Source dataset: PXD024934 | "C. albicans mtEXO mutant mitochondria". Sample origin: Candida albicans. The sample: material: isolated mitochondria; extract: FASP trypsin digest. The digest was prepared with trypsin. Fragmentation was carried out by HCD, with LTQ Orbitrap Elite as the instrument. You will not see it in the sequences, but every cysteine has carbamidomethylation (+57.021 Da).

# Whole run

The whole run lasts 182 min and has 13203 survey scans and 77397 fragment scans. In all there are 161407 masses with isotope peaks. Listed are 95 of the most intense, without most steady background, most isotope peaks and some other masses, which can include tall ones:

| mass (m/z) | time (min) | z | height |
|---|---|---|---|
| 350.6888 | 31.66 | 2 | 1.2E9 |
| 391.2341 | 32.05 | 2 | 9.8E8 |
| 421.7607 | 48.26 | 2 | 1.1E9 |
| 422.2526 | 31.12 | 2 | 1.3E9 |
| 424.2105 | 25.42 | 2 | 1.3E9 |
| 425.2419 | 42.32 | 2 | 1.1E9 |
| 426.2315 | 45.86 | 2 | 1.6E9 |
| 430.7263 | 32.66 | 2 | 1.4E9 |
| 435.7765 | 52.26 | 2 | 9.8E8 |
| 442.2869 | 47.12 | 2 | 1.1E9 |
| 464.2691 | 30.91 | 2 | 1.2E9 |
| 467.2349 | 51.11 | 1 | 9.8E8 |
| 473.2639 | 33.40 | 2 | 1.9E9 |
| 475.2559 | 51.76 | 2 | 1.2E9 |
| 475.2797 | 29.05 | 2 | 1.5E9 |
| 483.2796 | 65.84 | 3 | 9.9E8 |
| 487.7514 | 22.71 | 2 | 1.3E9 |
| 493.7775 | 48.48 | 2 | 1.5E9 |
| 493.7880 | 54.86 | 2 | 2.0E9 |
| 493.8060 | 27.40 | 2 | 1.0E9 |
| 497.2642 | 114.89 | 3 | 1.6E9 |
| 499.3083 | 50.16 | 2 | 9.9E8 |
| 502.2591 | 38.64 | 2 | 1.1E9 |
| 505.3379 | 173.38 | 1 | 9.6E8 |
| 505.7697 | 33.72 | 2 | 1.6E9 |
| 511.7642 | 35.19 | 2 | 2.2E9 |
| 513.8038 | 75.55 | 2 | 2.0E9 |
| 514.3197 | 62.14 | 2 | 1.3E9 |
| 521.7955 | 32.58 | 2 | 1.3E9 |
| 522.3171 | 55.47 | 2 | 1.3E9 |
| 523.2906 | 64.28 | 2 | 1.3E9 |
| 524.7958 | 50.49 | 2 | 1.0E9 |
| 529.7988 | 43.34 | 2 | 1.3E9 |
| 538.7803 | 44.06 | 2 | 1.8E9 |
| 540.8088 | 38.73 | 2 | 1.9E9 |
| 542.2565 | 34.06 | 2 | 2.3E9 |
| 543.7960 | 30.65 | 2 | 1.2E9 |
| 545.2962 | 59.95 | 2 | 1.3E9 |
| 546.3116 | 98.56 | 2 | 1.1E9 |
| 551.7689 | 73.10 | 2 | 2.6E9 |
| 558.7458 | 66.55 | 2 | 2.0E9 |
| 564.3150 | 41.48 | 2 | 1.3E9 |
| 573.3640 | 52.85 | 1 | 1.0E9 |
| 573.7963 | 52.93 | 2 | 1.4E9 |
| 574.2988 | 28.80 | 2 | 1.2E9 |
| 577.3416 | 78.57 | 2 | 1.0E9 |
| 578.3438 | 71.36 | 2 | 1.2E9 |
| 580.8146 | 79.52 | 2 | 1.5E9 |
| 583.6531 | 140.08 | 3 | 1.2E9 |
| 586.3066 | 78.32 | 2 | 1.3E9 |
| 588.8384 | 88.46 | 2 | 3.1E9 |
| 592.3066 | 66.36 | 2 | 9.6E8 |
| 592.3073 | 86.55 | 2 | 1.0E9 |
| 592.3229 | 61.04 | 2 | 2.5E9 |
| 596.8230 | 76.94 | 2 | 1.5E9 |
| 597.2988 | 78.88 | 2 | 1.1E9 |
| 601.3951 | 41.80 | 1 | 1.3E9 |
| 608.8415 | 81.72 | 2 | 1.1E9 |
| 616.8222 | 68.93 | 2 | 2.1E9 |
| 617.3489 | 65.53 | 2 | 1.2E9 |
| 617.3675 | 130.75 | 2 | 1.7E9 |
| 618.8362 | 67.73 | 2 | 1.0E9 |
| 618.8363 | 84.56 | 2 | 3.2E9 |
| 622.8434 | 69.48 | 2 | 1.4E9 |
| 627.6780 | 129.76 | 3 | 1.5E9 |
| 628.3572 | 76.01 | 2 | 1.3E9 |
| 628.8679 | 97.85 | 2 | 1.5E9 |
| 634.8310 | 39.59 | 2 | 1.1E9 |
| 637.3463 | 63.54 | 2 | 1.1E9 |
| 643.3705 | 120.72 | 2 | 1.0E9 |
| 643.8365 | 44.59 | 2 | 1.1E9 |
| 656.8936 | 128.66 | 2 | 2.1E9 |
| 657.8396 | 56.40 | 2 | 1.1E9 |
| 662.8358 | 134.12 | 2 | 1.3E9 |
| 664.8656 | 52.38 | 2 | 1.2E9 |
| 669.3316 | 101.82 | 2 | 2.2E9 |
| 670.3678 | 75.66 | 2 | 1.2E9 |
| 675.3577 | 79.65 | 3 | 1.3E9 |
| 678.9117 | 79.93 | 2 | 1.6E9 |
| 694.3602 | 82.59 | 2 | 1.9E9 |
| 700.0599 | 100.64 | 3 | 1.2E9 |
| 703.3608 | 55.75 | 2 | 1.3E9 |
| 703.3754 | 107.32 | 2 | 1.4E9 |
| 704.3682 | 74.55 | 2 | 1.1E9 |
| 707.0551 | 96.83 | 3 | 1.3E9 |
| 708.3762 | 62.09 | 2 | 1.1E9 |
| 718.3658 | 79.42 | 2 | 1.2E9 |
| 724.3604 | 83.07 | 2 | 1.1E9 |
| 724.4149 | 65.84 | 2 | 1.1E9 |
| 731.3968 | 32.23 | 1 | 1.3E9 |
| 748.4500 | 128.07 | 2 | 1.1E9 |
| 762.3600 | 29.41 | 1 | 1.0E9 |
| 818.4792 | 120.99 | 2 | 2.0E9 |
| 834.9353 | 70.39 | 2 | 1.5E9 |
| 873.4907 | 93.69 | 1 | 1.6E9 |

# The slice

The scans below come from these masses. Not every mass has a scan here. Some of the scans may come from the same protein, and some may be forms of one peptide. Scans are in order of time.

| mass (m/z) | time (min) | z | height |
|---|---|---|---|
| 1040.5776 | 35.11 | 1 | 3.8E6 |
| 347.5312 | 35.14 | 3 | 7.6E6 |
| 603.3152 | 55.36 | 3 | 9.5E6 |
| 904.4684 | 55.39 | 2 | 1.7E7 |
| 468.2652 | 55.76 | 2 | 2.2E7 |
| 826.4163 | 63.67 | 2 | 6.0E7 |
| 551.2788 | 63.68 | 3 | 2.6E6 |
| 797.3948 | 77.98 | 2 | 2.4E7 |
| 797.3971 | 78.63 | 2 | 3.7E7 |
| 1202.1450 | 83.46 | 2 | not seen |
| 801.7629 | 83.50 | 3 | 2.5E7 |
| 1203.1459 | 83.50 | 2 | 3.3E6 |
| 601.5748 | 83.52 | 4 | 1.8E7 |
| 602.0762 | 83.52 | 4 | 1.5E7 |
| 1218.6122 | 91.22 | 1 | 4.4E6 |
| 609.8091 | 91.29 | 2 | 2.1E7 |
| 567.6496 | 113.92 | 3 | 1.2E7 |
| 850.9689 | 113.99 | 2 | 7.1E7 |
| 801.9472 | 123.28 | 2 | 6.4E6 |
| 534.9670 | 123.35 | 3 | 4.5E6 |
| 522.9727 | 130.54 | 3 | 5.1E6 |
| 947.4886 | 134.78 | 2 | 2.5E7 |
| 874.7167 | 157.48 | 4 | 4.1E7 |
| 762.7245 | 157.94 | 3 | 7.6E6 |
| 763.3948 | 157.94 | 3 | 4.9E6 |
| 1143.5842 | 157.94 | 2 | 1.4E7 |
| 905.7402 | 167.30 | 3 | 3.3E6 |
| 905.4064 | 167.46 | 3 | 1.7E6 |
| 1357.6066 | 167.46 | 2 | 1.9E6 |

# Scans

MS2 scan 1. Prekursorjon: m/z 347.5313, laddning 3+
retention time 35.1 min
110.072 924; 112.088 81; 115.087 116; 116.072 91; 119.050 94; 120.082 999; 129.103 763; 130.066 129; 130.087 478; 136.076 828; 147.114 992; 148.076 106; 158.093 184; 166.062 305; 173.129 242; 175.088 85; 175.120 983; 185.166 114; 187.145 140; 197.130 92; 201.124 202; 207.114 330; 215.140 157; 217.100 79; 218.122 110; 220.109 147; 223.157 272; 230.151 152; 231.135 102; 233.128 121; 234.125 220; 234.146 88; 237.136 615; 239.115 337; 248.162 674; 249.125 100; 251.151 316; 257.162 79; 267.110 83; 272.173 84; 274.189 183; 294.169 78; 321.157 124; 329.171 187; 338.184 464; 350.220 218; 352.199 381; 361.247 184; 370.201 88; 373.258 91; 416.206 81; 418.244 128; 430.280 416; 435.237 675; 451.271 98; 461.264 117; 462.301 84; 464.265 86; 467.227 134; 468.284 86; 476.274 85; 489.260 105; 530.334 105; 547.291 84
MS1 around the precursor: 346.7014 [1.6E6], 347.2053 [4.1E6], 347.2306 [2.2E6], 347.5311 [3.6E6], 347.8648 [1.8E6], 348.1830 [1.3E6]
Annotated peaks: 147.114 = y1, 110.072 = imm(H), 129.103 = y1-H2O, 248.162 = y2, 237.136 = b2, 130.087 = y1-NH3, 350.220 = b3, 361.247 = y3, 230.151 = y2-H2O, 231.135 = y2-NH3, 116.072 = y2-NH3(2+), 464.265 = b4, 476.274 = y4
Proposed sequence: VHINTDITK - firm, 99%
From: Proteasome regulatory particle lid subunit (RPN12, Q59SD0)

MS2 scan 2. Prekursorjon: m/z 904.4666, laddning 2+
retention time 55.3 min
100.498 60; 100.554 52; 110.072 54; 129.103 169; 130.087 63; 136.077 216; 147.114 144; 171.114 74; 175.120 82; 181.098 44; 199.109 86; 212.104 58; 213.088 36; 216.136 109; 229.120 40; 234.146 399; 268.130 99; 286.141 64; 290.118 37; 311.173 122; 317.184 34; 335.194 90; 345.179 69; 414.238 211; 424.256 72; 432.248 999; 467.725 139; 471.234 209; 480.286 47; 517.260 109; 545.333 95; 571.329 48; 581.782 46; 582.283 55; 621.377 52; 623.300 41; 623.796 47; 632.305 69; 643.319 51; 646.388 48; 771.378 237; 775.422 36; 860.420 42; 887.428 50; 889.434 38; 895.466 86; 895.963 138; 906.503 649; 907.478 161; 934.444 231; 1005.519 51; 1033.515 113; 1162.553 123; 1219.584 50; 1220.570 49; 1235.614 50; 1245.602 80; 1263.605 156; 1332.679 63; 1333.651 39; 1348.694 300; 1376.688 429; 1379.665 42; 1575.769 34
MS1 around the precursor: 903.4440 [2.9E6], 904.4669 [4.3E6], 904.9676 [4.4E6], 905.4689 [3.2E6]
Annotated peaks: 432.248 = y4, 1376.688 = b12, 234.146 = y2, 1348.694 = a12, 771.378 = b7, 934.444 = b8, 136.077 = imm(Y), 414.238 = y4-H2O, 471.234 = b4, 129.103 = y1-H2O, 1263.605 = b11, 147.114 = y1, 467.725 = b8(2+), 895.963 = prec-NH3(2+), 1162.553 = b10, 1033.515 = b9, 216.136 = y2-H2O, 517.260 = b9(2+), 268.130 = int. PTS-H2O, 545.333 = y5, 335.194 = y3, 895.466 = prec-H2O(2+), 199.109 = int. PT, 1245.602 = b11-H2O, 171.114 = int. PT-CO, 632.305 = b11(2+), 286.141 = int. PTS, 130.087 = y1-NH3, 582.283 = b10(2+) M+1, 643.319 = b6, 1005.519 = a9, 1235.614 = a11, 623.796 = b11-NH3(2+), 581.782 = b10(2+), 181.098 = int. PT-H2O, 623.300 = b11-H2O(2+), 229.120 = int. VE, 775.422 = y7, 317.184 = y3-H2O
Proposed sequence: RAQDTAQYVETLPTSK - firm, 99%
From: HotDog ACOT-type domain-containing protein (CAALFM_C404160WA, Q5A5V8)

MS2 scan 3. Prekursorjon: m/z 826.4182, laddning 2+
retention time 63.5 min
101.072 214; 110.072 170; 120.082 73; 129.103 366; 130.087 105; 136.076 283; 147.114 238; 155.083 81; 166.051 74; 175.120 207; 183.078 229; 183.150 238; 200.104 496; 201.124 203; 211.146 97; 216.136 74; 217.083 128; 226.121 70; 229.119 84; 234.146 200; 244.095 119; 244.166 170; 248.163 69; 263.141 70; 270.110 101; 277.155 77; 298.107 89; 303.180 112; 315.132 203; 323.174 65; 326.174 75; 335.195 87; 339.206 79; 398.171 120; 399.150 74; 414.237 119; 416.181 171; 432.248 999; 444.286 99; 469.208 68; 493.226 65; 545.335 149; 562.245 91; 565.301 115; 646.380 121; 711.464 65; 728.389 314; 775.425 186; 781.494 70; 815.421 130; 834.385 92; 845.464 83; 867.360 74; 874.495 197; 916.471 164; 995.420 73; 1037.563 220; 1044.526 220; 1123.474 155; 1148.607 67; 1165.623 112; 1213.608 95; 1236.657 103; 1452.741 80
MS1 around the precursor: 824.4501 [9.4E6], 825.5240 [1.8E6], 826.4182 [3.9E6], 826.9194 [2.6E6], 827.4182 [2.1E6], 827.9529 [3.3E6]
Relative to scan 2, the neutral mass is about 156.10 Da lighter. Recurring here: scan 2's y1, y2, y3, y4, y5 and y7. Shifted by that mass: that scan's b4 to 315.132 (b3 here).
Annotated peaks: 432.248 = y4, 200.104 = b2, 129.103 = y1-H2O, 136.076 = imm(Y), 147.114 = y1, 183.150 = int. LP-CO, 183.078 = b2-NH3, 1037.563 = y9, 101.072 = imm(Q), 201.124 = int. VE-CO, 315.132 = b3, 234.146 = y2, 874.495 = y8, 775.425 = y7, 416.181 = b4, 545.335 = y5, 217.083 = int. DT, 646.380 = y6, 398.171 = b4-H2O, 244.095 = int. QD, 414.237 = y4-H2O, 1165.623 = y10, 130.087 = y1-NH3, 1236.657 = y11, 211.146 = int. LP, 298.107 = b3-NH3, 335.195 = y3, 229.119 = int. VE, 1452.741 = y13, 399.150 = b4-NH3, 216.136 = y2-H2O, 263.141 = int. YV, 469.208 = b5-H2O
Proposed sequence: AQDTAQYVETLPTSK - firm, 99%
From: HotDog ACOT-type domain-containing protein (CAALFM_C404160WA, Q5A5V8)

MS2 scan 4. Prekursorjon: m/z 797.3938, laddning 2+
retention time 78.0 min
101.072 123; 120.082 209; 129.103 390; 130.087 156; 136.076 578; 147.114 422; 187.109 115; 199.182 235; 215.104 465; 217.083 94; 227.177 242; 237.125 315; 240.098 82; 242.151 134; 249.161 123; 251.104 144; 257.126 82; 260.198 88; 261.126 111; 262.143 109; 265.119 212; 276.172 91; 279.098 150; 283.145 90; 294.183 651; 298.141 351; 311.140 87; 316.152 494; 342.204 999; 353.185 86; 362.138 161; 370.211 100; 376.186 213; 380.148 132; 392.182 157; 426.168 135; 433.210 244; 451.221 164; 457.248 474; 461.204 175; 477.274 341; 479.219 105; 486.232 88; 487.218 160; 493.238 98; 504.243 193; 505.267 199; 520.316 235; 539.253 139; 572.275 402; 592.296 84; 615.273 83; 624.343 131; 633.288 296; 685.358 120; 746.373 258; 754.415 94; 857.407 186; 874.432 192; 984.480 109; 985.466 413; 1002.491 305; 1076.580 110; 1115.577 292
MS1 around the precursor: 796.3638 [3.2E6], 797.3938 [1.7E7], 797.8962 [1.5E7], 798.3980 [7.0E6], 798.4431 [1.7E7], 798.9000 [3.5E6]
Annotated peaks: 136.076 = imm(Y), 316.152 = b3, 215.104 = b2, 147.114 = y1, 985.466 = y8-NH3, 129.103 = y1-H2O, 298.141 = b3-H2O, 237.125 = int. TY-CO, 1002.491 = y8, 633.288 = y5, 1115.577 = y9, 746.373 = y6, 376.186 = y3, 265.119 = int. TY, 504.243 = y4, 874.432 = y7, 857.407 = y7-NH3, 461.204 = b4-H2O, 451.221 = a4, 362.138 = int. DTY-H2O, 487.218 = y4-NH3, 130.087 = y1-NH3, 242.151 = int. IQ, 380.148 = int. DTY, 101.072 = imm(Q), 187.109 = a2, 984.480 = y8-H2O, 262.143 = y2, 479.219 = b4, 370.211 = int. IQQ, 493.238 = y8-NH3(2+), 217.083 = int. DT, 486.232 = y4-H2O, 592.296 = b5, 615.273 = y5-H2O, 257.126 = int. QQ
Proposed sequence: VDTYIQQLEQNDK - firm, 99%
From: HotDog ACOT-type domain-containing protein (CAALFM_C404160WA, Q5A5V8)

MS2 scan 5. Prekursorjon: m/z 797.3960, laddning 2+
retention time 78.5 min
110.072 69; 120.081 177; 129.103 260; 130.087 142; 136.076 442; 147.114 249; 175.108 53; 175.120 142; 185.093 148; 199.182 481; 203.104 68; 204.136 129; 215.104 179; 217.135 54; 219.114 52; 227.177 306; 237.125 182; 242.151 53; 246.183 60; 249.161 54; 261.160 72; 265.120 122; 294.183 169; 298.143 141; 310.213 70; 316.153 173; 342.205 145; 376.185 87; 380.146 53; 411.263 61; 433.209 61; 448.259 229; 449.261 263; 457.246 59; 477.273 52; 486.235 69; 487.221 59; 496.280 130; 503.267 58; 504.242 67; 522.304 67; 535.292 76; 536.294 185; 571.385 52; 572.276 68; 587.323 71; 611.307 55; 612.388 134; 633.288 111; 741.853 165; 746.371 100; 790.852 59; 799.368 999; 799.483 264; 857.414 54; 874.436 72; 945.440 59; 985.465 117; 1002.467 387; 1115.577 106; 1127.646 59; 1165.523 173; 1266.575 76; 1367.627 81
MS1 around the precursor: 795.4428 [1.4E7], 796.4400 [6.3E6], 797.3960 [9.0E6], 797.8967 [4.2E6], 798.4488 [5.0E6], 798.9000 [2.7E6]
Same precursor as scan 4. Recurring here: scan 4's b3, y1, y3, y4, y5, y6, y7 and y9.
Annotated peaks: 136.076 = imm(Y), 129.103 = y1-H2O, 147.114 = y1, 215.104 = b2, 316.153 = b3, 130.087 = y1-NH3, 298.143 = b3-H2O, 985.465 = y8-NH3, 633.288 = y5, 1115.577 = y9, 746.371 = y6, 376.185 = y3, 874.436 = y7, 486.235 = y4-H2O, 504.242 = y4, 487.221 = y4-NH3, 380.146 = int. DTY
Proposed sequence: VDTYIQQLEQNDK - firm, 99%
From: HotDog ACOT-type domain-containing protein (CAALFM_C404160WA, Q5A5V8)

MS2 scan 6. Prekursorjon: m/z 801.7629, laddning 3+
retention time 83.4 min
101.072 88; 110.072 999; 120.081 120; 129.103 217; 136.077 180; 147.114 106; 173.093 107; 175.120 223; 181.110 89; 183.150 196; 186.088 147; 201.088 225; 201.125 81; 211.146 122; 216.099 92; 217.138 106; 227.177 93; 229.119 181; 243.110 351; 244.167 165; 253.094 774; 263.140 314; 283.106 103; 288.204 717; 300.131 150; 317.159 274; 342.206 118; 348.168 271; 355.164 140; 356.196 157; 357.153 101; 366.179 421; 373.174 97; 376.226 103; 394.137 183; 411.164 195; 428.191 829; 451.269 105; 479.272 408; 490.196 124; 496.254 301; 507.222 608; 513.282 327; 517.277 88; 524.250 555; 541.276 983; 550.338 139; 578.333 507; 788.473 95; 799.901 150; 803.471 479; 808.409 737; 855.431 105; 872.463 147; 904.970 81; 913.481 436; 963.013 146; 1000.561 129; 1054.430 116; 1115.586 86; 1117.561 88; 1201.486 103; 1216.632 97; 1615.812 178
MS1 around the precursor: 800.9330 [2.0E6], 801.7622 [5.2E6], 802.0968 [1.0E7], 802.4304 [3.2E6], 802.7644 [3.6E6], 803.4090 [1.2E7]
Annotated peaks: 110.072 = imm(H), 253.094 = b2, 808.409 = y14(2+), 288.204 = y2, 578.333 = b5, 913.481 = y16(2+), 366.179 = b3, 348.168 = b3-H2O, 175.120 = y1, 1615.812 = y14, 356.196 = int. NQI, 799.901 = y14-NH3(2+), 872.463 = y7, 963.013 = y17(2+), 550.338 = a5, 1000.561 = y8, 342.206 = int. DLL, 855.431 = y7-NH3, 1216.632 = y10, 788.473 = b7, 101.072 = imm(Q), 517.277 = y4, 1115.586 = y9, 904.970 = y16-NH3(2+)
Proposed sequence: HDLLVPLPSNTTDKNQINDLR - firm, 99%
From: Proteasome regulatory particle lid subunit (RPN12, Q59SD0)

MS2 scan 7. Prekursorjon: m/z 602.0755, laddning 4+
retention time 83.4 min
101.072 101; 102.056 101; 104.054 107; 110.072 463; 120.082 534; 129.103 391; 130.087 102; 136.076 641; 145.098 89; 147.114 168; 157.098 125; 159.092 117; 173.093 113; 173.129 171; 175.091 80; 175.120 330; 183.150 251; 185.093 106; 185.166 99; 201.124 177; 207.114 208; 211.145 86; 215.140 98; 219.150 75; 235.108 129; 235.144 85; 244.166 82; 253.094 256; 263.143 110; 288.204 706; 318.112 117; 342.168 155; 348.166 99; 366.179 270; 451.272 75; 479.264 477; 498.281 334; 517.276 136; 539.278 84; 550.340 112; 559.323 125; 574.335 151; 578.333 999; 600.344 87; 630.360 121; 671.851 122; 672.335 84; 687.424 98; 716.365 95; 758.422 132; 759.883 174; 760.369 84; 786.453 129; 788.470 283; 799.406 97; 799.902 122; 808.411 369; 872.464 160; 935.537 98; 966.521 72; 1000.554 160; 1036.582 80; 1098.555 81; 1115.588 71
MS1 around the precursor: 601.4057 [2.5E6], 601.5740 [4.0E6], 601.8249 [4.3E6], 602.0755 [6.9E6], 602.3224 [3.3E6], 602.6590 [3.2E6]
Annotated peaks: 578.333 = b5, 288.204 = y2, 479.264 = b4, 110.072 = imm(H), 808.411 = y14(2+), 175.120 = y1, 788.470 = b7, 366.179 = b3, 253.094 = b2, 183.150 = int. PL-CO, 759.883 = y13(2+), 1000.554 = y8, 872.464 = y7, 517.276 = y4, 758.422 = y6, 157.098 = int. PS-CO, 799.902 = y14-NH3(2+), 630.360 = y5, 550.340 = a5, 185.093 = int. PS, 101.072 = imm(Q), 348.166 = b3-H2O, 799.406 = y14-H2O(2+), 716.365 = y12(2+), 211.145 = int. PL, 539.278 = y14(3+), 1098.555 = y9-NH3, 451.272 = a4, 1115.588 = y9
Proposed sequence: HDLLVPLPSNTTDKNQINDLR isolated at M+2 - firm, 99%
From: Proteasome regulatory particle lid subunit (RPN12, Q59SD0)

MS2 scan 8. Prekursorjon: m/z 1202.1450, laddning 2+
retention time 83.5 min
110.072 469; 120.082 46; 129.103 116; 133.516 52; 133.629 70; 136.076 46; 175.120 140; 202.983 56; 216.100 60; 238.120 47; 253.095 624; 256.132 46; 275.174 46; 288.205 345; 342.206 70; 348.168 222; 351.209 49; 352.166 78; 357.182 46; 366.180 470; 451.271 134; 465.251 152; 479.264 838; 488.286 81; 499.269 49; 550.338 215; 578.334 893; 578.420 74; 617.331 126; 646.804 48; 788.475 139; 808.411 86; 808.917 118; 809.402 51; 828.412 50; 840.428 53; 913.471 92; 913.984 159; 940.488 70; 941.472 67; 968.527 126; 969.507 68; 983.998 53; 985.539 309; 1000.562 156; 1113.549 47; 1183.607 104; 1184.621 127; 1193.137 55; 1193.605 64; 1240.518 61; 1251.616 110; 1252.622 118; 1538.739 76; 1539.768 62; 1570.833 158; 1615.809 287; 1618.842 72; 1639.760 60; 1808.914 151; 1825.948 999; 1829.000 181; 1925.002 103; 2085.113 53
The same neutral mass as scan 6, in a different charge state and at about the same time. The peaks in common include that scan's b5, b7, y1, y2, y8, y14, y14(2+) and y16(2+).
Annotated peaks: 1825.948 = y16, 578.334 = b5, 479.264 = b4, 253.095 = b2, 366.180 = b3, 110.072 = imm(H), 288.205 = y2, 1615.809 = y14, 348.168 = b3-H2O, 550.338 = a5, 1000.562 = y8, 1808.914 = y16-NH3, 175.120 = y1, 788.475 = b7, 451.271 = a4, 808.917 = y14(2+) M+1, 1925.002 = y17, 913.471 = y16(2+), 808.411 = y14(2+), 342.206 = int. DLL, 216.100 = int. NT, 1193.137 = prec-H2O(2+), 499.269 = y4-H2O
Proposed sequence: HDLLVPLPSNTTDKNQINDLR - good, 90%
From: Proteasome regulatory particle lid subunit (RPN12, Q59SD0)

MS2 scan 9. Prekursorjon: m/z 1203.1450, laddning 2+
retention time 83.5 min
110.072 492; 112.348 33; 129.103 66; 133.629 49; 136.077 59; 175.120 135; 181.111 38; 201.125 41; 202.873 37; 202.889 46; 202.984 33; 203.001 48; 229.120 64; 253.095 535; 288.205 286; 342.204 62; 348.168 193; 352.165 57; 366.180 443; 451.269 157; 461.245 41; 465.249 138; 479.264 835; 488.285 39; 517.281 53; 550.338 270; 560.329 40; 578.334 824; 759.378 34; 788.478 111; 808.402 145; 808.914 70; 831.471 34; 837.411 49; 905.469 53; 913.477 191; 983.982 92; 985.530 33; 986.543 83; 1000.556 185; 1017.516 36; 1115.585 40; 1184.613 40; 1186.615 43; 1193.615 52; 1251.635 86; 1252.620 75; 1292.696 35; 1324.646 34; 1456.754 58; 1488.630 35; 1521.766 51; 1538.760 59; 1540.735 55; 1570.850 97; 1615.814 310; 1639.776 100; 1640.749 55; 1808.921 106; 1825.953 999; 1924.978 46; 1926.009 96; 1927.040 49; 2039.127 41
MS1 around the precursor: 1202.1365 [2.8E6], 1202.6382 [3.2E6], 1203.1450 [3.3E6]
Annotated peaks: 1825.953 = y16, 479.264 = b4, 578.334 = b5, 253.095 = b2, 110.072 = imm(H), 366.180 = b3, 1615.814 = y14, 288.205 = y2, 550.338 = a5, 348.168 = b3-H2O, 913.477 = y16(2+), 1000.556 = y8, 451.269 = a4, 175.120 = y1, 788.478 = b7, 1808.921 = y16-NH3, 229.120 = int. DL, 342.204 = int. DLL, 517.281 = y4, 201.125 = int. DL-CO, 1115.585 = y9
Proposed sequence: HDLLVPLPSNTTDKNQINDLR isolated at M+2 - firm, 99%
From: Proteasome regulatory particle lid subunit (RPN12, Q59SD0)

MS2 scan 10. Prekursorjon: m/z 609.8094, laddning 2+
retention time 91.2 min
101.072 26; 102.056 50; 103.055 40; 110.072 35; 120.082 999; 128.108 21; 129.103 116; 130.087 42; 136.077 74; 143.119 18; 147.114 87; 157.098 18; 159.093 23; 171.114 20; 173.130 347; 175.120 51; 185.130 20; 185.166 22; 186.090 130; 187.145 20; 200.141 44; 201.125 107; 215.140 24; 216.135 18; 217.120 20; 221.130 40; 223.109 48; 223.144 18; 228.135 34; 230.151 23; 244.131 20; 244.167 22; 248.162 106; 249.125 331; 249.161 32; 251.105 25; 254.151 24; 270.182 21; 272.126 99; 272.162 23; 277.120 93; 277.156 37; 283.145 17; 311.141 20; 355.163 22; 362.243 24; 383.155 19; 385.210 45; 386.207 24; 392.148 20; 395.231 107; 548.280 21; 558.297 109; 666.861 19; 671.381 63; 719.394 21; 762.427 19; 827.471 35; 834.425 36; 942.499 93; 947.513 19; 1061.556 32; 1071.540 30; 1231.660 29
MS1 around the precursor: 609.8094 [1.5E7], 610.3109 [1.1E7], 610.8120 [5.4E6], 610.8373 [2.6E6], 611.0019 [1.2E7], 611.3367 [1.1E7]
Annotated peaks: 120.082 = imm(F), 249.125 = a2, 129.103 = y1-H2O, 558.297 = y4, 395.231 = y3, 248.162 = y2, 272.126 = int. DGV, 942.499 = y8, 277.120 = b2, 147.114 = y1, 136.077 = imm(Y), 671.381 = y5, 102.056 = imm(E), 385.210 = int. DGVI, 130.087 = y1-NH3, 277.156 = int. IY, 827.471 = y7, 249.161 = int. IY-CO, 1071.540 = y9, 230.151 = y2-H2O, 270.182 = int. GVI, 311.141 = int. YF, 392.148 = b3, 157.098 = int. GV, 283.145 = int. YF-CO
Proposed sequence: FEDGVIYFTK - firm, 99%
From: Proteasome regulatory particle lid subunit (RPN12, Q59SD0)

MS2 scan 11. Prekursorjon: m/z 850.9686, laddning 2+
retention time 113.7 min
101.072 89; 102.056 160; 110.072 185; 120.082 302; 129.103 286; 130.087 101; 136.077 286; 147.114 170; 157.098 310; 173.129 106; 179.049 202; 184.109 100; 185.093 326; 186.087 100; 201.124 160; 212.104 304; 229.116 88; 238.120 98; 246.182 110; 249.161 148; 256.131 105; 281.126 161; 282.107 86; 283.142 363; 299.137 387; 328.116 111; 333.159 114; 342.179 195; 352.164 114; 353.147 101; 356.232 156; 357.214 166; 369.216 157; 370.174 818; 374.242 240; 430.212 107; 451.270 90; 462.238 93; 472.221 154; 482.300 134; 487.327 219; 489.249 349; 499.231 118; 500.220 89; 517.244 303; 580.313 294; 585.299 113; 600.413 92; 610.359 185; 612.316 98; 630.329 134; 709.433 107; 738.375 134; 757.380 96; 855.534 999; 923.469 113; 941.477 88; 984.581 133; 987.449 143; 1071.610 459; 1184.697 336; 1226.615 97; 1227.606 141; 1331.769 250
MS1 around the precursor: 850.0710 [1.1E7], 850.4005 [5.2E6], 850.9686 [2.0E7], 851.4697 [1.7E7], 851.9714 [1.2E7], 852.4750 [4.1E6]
Annotated peaks: 855.534 = y8, 370.174 = b4, 1071.610 = y10, 299.137 = b3, 283.142 = int. PNA, 489.249 = a5, 1184.697 = y11, 185.093 = b2, 157.098 = a2, 212.104 = int. PN, 517.244 = b5, 120.082 = imm(F), 129.103 = y1-H2O, 1331.769 = y12, 374.242 = y3, 487.327 = y4, 342.179 = a4, 610.359 = int. PGTLIQ, 147.114 = y1, 357.214 = y3-NH3, 281.126 = b3-H2O, 102.056 = imm(E), 201.124 = int. LS, 369.216 = int. PGTL, 356.232 = y3-H2O, 482.300 = int. PGTLI, 630.329 = b6, 984.581 = y9, 499.231 = b5-H2O, 352.164 = b4-H2O, 333.159 = int. NAF, 246.182 = y2, 430.212 = int. PNAF, 173.129 = int. LS-CO, 256.131 = int. PGT, 130.087 = y1-NH3, 353.147 = b4-NH3, 184.109 = int. PN-CO, 186.087 = int. NA, 612.316 = b6-H2O, 238.120 = int. PGT-H2O, 600.413 = y5, 500.220 = b5-NH3, 101.072 = imm(Q), 282.107 = b3-NH3
Proposed sequence: SPNAFLSEPGTLIQVK - firm, 99%
From: HotDog ACOT-type domain-containing protein (CAALFM_C404160WA, Q5A5V8)

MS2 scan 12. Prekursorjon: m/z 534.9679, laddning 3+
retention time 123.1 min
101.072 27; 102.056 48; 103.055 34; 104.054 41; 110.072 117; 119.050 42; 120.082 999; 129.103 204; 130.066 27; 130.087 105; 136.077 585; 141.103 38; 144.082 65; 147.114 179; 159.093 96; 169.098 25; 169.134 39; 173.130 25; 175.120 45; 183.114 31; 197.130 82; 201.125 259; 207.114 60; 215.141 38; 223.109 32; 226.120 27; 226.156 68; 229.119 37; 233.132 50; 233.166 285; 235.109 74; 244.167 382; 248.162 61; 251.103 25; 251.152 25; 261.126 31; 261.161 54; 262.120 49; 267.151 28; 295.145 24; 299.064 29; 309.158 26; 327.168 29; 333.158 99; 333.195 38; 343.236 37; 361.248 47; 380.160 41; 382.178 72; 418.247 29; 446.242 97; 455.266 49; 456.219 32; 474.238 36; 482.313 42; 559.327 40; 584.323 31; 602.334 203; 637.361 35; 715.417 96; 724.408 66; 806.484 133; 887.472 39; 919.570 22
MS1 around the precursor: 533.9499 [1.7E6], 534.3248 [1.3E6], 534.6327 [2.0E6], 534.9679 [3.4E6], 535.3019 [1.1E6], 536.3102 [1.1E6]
Annotated peaks: 120.082 = imm(F), 136.077 = imm(Y), 244.167 = y2, 233.166 = int. FI-CO, 129.103 = y1-H2O, 602.334 = b6, 147.114 = y1, 130.087 = y1-NH3, 715.417 = b7, 197.130 = int. VP, 235.109 = int. SF, 382.178 = int. SFF, 226.156 = b2, 724.408 = y6, 207.114 = int. SF-CO, 261.161 = int. FI, 455.266 = b5, 169.134 = int. VP-CO, 887.472 = y7, 343.236 = y3, 474.238 = int. PAGTF, 223.109 = int. YS-CO, 584.323 = b6-H2O, 327.168 = int. PAGT, 267.151 = int. FF-CO, 226.120 = int. PAG, 169.098 = b4-NH3(2+), 251.103 = int. YS, 295.145 = int. FF
Proposed sequence: KPAGTFIYSFFVPK isolated at M+1 - firm, 99%
From: HotDog ACOT-type domain-containing protein (CAALFM_C404160WA, Q5A5V8)

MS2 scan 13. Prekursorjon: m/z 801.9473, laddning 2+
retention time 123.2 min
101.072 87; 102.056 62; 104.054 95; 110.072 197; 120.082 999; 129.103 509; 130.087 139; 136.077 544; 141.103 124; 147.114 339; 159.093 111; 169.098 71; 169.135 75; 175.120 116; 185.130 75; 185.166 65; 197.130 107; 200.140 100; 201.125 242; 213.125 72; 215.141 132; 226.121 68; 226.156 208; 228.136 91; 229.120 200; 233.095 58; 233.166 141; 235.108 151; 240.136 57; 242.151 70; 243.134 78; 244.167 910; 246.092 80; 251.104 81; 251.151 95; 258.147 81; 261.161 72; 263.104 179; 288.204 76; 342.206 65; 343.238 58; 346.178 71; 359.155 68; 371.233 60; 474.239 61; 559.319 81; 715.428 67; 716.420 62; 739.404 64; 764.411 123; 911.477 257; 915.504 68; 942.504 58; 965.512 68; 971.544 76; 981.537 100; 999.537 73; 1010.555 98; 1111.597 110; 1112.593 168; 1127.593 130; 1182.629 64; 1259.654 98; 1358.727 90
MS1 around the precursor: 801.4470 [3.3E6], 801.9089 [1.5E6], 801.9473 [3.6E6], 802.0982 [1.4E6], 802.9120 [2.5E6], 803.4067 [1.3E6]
Annotated peaks: 120.082 = imm(F), 244.167 = y2, 136.077 = imm(Y), 129.103 = y1-H2O, 147.114 = y1, 226.156 = b2, 1112.593 = b10, 235.108 = int. SF, 233.166 = int. FI-CO, 130.087 = y1-NH3, 141.103 = int. PA-CO, 197.130 = int. VP, 1259.654 = b11, 1358.727 = b12, 251.104 = int. YS, 169.135 = int. VP-CO, 261.161 = int. FI, 169.098 = int. PA, 965.512 = b9, 226.121 = int. PAG, 715.428 = b7, 474.239 = int. PAGTF, 233.095 = int. YS-H2O, 343.238 = y3
Proposed sequence: KPAGTFIYSFFVPK isolated at M+1 - firm, 99%
From: HotDog ACOT-type domain-containing protein (CAALFM_C404160WA, Q5A5V8)

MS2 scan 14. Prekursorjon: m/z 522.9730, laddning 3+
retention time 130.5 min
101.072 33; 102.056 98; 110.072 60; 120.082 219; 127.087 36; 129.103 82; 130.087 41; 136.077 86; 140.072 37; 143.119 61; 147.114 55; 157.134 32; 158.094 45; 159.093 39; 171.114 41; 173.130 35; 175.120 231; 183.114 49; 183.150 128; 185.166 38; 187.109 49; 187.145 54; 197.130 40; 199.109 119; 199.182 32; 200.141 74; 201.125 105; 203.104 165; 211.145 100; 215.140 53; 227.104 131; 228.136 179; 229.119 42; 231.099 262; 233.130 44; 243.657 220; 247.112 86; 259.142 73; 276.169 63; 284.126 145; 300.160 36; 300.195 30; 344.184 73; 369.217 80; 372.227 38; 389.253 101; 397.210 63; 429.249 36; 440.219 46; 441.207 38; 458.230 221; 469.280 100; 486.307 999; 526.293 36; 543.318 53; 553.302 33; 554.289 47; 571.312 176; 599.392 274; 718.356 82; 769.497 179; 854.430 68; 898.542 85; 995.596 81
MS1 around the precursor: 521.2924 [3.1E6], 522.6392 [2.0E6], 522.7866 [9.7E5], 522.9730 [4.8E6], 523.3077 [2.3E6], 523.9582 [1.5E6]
Annotated peaks: 486.307 = y4, 599.392 = y5, 231.099 = b2, 175.120 = y1, 458.230 = b4, 243.657 = y4(2+), 769.497 = y7, 228.136 = int. LN, 571.312 = b5, 203.104 = a2, 284.126 = int. PEG, 227.104 = int. PE, 183.150 = int. IP-CO, 199.109 = int. PE-CO, 389.253 = y3, 469.280 = y4-NH3, 211.145 = int. IP, 102.056 = imm(E), 898.542 = y8, 995.596 = y9, 200.141 = int. LN-CO, 259.142 = y2-NH3, 344.184 = b3, 854.430 = b8, 397.210 = int. IPEG, 276.169 = y2, 143.119 = int. GI-CO, 187.145 = int. LT-CO, 543.318 = a5, 215.140 = int. LT, 554.289 = b5-NH3, 440.219 = b4-H2O, 158.094 = y1-NH3, 171.114 = int. GI, 197.130 = int. LT-H2O, 372.227 = y3-NH3, 553.302 = b5-H2O
Proposed sequence: TELNIPEGILPLTR isolated at M+1 - firm, 99%
From: Small ribosomal subunit protein eS10 (RPS10, A0A1D8PI15)

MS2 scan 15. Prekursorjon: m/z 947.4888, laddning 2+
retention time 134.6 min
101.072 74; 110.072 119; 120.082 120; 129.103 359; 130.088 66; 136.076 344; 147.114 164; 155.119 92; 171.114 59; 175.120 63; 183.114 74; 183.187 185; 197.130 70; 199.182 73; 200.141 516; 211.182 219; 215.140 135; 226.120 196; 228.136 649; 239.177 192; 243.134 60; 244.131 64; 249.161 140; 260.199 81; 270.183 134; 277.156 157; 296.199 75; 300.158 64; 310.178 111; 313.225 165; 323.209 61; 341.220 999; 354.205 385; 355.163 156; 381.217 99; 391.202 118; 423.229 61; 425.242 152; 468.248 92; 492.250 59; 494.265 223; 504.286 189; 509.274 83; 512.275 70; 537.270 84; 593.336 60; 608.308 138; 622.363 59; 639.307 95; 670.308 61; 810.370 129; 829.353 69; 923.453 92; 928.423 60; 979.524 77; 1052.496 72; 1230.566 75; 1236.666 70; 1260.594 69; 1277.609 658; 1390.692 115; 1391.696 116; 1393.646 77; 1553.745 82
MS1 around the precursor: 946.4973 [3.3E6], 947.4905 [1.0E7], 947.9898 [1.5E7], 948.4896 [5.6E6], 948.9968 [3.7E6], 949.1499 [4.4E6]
Annotated peaks: 341.220 = b3, 1277.609 = y11, 228.136 = b2, 200.141 = a2, 129.103 = y1-H2O, 136.076 = imm(Y), 226.120 = int. PQ, 504.286 = b4, 313.225 = a3, 147.114 = y1, 277.156 = int. LY, 355.163 = int. PQE, 249.161 = int. LY-CO, 608.308 = y5, 215.140 = int. EL-CO, 810.370 = y7, 120.082 = imm(F), 1391.696 = y12 M+1, 1390.692 = y12, 639.307 = y11(2+), 923.453 = y8, 468.248 = int. LPQE, 537.270 = y4, 1553.745 = y13, 101.072 = imm(Q), 1052.496 = y9, 130.088 = y1-NH3, 423.229 = y3, 670.308 = int. PQELSD, 323.209 = b3-H2O, 243.134 = int. EL
Proposed sequence: NLLYLPQELSDANFEK - firm, 99%
From: Proteasome regulatory particle lid subunit (RPN12, Q59SD0)

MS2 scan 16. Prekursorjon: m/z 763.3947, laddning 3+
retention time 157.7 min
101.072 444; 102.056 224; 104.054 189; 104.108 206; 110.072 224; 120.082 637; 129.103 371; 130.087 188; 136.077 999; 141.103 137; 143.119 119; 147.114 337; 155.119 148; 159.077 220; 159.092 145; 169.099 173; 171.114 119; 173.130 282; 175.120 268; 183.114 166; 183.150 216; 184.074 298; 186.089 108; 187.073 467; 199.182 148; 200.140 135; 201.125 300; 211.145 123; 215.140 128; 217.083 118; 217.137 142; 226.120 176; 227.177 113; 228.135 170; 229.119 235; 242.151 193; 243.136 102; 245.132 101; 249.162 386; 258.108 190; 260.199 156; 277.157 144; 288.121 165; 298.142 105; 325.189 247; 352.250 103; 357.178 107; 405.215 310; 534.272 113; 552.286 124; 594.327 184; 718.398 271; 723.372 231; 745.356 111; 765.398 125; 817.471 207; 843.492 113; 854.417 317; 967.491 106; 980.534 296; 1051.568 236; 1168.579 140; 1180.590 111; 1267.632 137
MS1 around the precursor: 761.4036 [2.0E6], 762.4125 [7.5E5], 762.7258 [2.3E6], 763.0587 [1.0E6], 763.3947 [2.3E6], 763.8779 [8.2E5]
Annotated peaks: 136.077 = imm(Y), 120.082 = imm(F), 101.072 = imm(Q), 249.162 = a2, 129.103 = y1-H2O, 147.114 = y1, 854.417 = y7, 405.215 = b3, 325.189 = int. PIN, 723.372 = y6, 102.056 = imm(E), 104.054 = imm(M), 130.087 = y1-NH3, 594.327 = y5, 260.199 = y2, 277.157 = b2, 1168.579 = y10, 552.286 = b4, 534.272 = b4-H2O, 357.178 = int. NLE, 967.491 = y8
Proposed sequence: YLQFPINLESNLMEGNYIK isolated at M+2 - firm, 98%
From: Proteasome regulatory particle lid subunit (RPN12, Q59SD0)

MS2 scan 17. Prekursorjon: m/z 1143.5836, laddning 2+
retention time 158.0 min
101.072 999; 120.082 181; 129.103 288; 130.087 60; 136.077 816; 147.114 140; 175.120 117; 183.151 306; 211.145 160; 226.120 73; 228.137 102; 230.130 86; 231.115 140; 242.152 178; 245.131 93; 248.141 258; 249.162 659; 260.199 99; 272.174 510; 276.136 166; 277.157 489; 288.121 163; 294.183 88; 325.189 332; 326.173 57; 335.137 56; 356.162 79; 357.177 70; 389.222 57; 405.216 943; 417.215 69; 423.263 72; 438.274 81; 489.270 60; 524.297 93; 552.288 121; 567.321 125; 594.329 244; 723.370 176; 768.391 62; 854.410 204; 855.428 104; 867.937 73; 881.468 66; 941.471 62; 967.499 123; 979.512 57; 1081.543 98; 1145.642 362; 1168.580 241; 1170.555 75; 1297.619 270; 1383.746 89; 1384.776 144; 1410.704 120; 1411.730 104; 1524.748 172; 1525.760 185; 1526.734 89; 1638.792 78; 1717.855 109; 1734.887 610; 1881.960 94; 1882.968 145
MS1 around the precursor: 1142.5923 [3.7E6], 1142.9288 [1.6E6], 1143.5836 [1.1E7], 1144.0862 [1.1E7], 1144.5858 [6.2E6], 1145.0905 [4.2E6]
Annotated peaks: 101.072 = imm(Q), 405.216 = b3, 136.077 = imm(Y), 249.162 = a2, 1734.887 = y15, 277.157 = b2, 325.189 = int. PIN, 183.151 = int. PI-CO, 129.103 = y1-H2O, 1297.619 = y11, 248.141 = int. QF-CO, 594.329 = y5, 1168.580 = y10, 854.410 = y7, 1525.760 = y13 M+1, 120.082 = imm(F), 242.152 = int. LQ, 723.370 = y6, 1524.748 = y13, 276.136 = int. QF, 211.145 = int. PI, 1882.968 = y16 M+1, 147.114 = y1, 567.321 = int. PINLE, 967.499 = y8, 552.288 = b4, 1410.704 = y12, 1717.855 = y15-NH3, 228.137 = int. IN, 260.199 = y2, 1081.543 = y9, 1881.960 = y16, 245.131 = int. FP, 438.274 = int. PINL, 423.263 = y3, 357.177 = int. NLE, 130.087 = y1-NH3, 389.222 = int. LQF, 335.137 = int. GNY
Proposed sequence: YLQFPINLESNLMEGNYIK - firm, 99%
From: Proteasome regulatory particle lid subunit (RPN12, Q59SD0)

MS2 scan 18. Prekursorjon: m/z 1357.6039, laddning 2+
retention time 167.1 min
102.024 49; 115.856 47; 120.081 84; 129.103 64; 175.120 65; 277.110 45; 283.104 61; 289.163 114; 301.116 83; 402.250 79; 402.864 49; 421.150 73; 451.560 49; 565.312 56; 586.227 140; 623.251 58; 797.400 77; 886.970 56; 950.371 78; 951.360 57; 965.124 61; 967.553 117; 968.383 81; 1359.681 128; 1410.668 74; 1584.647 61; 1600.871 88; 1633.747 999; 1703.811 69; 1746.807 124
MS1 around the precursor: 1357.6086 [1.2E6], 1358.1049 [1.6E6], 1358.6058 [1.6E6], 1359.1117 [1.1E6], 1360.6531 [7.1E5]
Annotated peaks: 1633.747 = y14, 289.163 = y3, 120.081 = imm(F), 301.116 = b3, 968.383 = b9, 402.250 = y4, 950.371 = b9-H2O, 797.400 = y7, 175.120 = y1, 283.104 = b3-H2O, 951.360 = b9-NH3, 565.312 = y5
Proposed sequence: EGNSSFCSVIPQTYSEMMTYIGGR - good, 90%
From: HotDog ACOT-type domain-containing protein (CAALFM_C404160WA, Q5A5V8)

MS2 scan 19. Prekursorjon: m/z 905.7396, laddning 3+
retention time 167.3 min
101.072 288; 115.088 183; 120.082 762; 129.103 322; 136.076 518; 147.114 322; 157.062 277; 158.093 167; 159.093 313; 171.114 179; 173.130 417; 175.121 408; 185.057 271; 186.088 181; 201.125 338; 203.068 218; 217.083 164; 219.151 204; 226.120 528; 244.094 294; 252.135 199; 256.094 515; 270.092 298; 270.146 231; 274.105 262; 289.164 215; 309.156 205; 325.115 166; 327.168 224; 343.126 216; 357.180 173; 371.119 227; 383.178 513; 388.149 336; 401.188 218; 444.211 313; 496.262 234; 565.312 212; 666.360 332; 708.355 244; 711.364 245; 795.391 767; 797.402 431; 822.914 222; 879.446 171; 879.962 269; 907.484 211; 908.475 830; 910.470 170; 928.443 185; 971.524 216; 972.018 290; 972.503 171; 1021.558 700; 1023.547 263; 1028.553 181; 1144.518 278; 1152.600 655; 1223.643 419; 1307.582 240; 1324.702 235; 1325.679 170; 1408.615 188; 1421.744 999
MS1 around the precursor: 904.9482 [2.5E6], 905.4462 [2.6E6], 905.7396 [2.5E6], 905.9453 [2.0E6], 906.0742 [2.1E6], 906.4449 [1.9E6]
Annotated peaks: 120.082 = imm(F), 136.076 = imm(Y), 797.402 = y7, 175.121 = y1, 388.149 = b4, 666.360 = y6, 101.072 = imm(Q), 1144.518 = y10, 1307.582 = y11, 371.119 = b4-NH3, 327.168 = int. PQT, 289.164 = y3, 565.312 = y5, 309.156 = int. PQT-H2O, 928.443 = y8, 158.093 = y1-NH3
Proposed sequence: EGNSSFCSVIPQTYSEMMTYIGGR isolated at M+1 - good, 85%; else anything else - speculative, 15%
From: HotDog ACOT-type domain-containing protein (CAALFM_C404160WA, Q5A5V8)

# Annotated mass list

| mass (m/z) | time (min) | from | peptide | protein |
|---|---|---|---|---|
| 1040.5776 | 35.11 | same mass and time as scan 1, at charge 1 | VHINTDITK | RPN12 |
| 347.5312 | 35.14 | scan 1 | VHINTDITK | RPN12 |
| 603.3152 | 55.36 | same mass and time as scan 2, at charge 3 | RAQDTAQYVETLPTSK | HotDog ACOT-type domain-containing protein (Q5A5V8) |
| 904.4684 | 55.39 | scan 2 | RAQDTAQYVETLPTSK | HotDog ACOT-type domain-containing protein (Q5A5V8) |
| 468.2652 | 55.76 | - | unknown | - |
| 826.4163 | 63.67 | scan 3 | AQDTAQYVETLPTSK | HotDog ACOT-type domain-containing protein (Q5A5V8) |
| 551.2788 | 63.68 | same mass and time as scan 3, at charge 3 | AQDTAQYVETLPTSK | HotDog ACOT-type domain-containing protein (Q5A5V8) |
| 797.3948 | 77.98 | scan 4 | VDTYIQQLEQNDK | HotDog ACOT-type domain-containing protein (Q5A5V8) |
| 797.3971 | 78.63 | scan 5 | VDTYIQQLEQNDK | HotDog ACOT-type domain-containing protein (Q5A5V8) |
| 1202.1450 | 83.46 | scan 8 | HDLLVPLPSNTTDKNQINDLR | RPN12 |
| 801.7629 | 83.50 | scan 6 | HDLLVPLPSNTTDKNQINDLR | RPN12 |
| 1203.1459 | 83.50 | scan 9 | HDLLVPLPSNTTDKNQINDLR isolated at M+2 | RPN12 |
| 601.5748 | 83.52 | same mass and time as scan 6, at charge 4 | HDLLVPLPSNTTDKNQINDLR | RPN12 |
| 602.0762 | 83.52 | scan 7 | HDLLVPLPSNTTDKNQINDLR isolated at M+2 | RPN12 |
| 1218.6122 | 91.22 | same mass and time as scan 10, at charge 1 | FEDGVIYFTK | RPN12 |
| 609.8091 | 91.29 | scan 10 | FEDGVIYFTK | RPN12 |
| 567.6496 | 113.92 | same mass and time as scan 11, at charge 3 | SPNAFLSEPGTLIQVK | HotDog ACOT-type domain-containing protein (Q5A5V8) |
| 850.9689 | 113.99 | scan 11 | SPNAFLSEPGTLIQVK | HotDog ACOT-type domain-containing protein (Q5A5V8) |
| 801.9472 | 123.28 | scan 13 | KPAGTFIYSFFVPK isolated at M+1 | HotDog ACOT-type domain-containing protein (Q5A5V8) |
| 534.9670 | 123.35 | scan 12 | KPAGTFIYSFFVPK isolated at M+1 | HotDog ACOT-type domain-containing protein (Q5A5V8) |
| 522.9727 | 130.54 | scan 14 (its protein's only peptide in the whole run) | TELNIPEGILPLTR isolated at M+1 | RPS10 (rests on one peptide) |
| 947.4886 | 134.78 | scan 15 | NLLYLPQELSDANFEK | RPN12 |
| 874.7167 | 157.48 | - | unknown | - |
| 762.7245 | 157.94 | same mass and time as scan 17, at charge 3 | YLQFPINLESNLMEGNYIK | RPN12 |
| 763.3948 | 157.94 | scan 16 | YLQFPINLESNLMEGNYIK isolated at M+2 | RPN12 |
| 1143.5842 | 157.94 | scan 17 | YLQFPINLESNLMEGNYIK | RPN12 |
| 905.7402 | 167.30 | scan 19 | EGNSSFCSVIPQTYSEMMTYIGGR isolated at M+1 | HotDog ACOT-type domain-containing protein (Q5A5V8) |
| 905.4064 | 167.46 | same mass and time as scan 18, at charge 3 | EGNSSFCSVIPQTYSEMMTYIGGR | HotDog ACOT-type domain-containing protein (Q5A5V8) |
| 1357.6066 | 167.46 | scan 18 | EGNSSFCSVIPQTYSEMMTYIGGR | HotDog ACOT-type domain-containing protein (Q5A5V8) |

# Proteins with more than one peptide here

- Scans 1, 6, 7, 8, 9, 10, 15, 16 and 17: 5 peptides of Proteasome regulatory particle lid subunit (RPN12, Q59SD0). These scans cover residues 36-56, 100-108, 146-164, 213-228 and 241-250 of its 277 residues.
- Scans 2, 3, 4, 5, 11, 12, 13, 18 and 19: 6 peptides of HotDog ACOT-type domain-containing protein (CAALFM_C404160WA, Q5A5V8). These scans cover residues 424-490 and 492-507 of its 507 residues.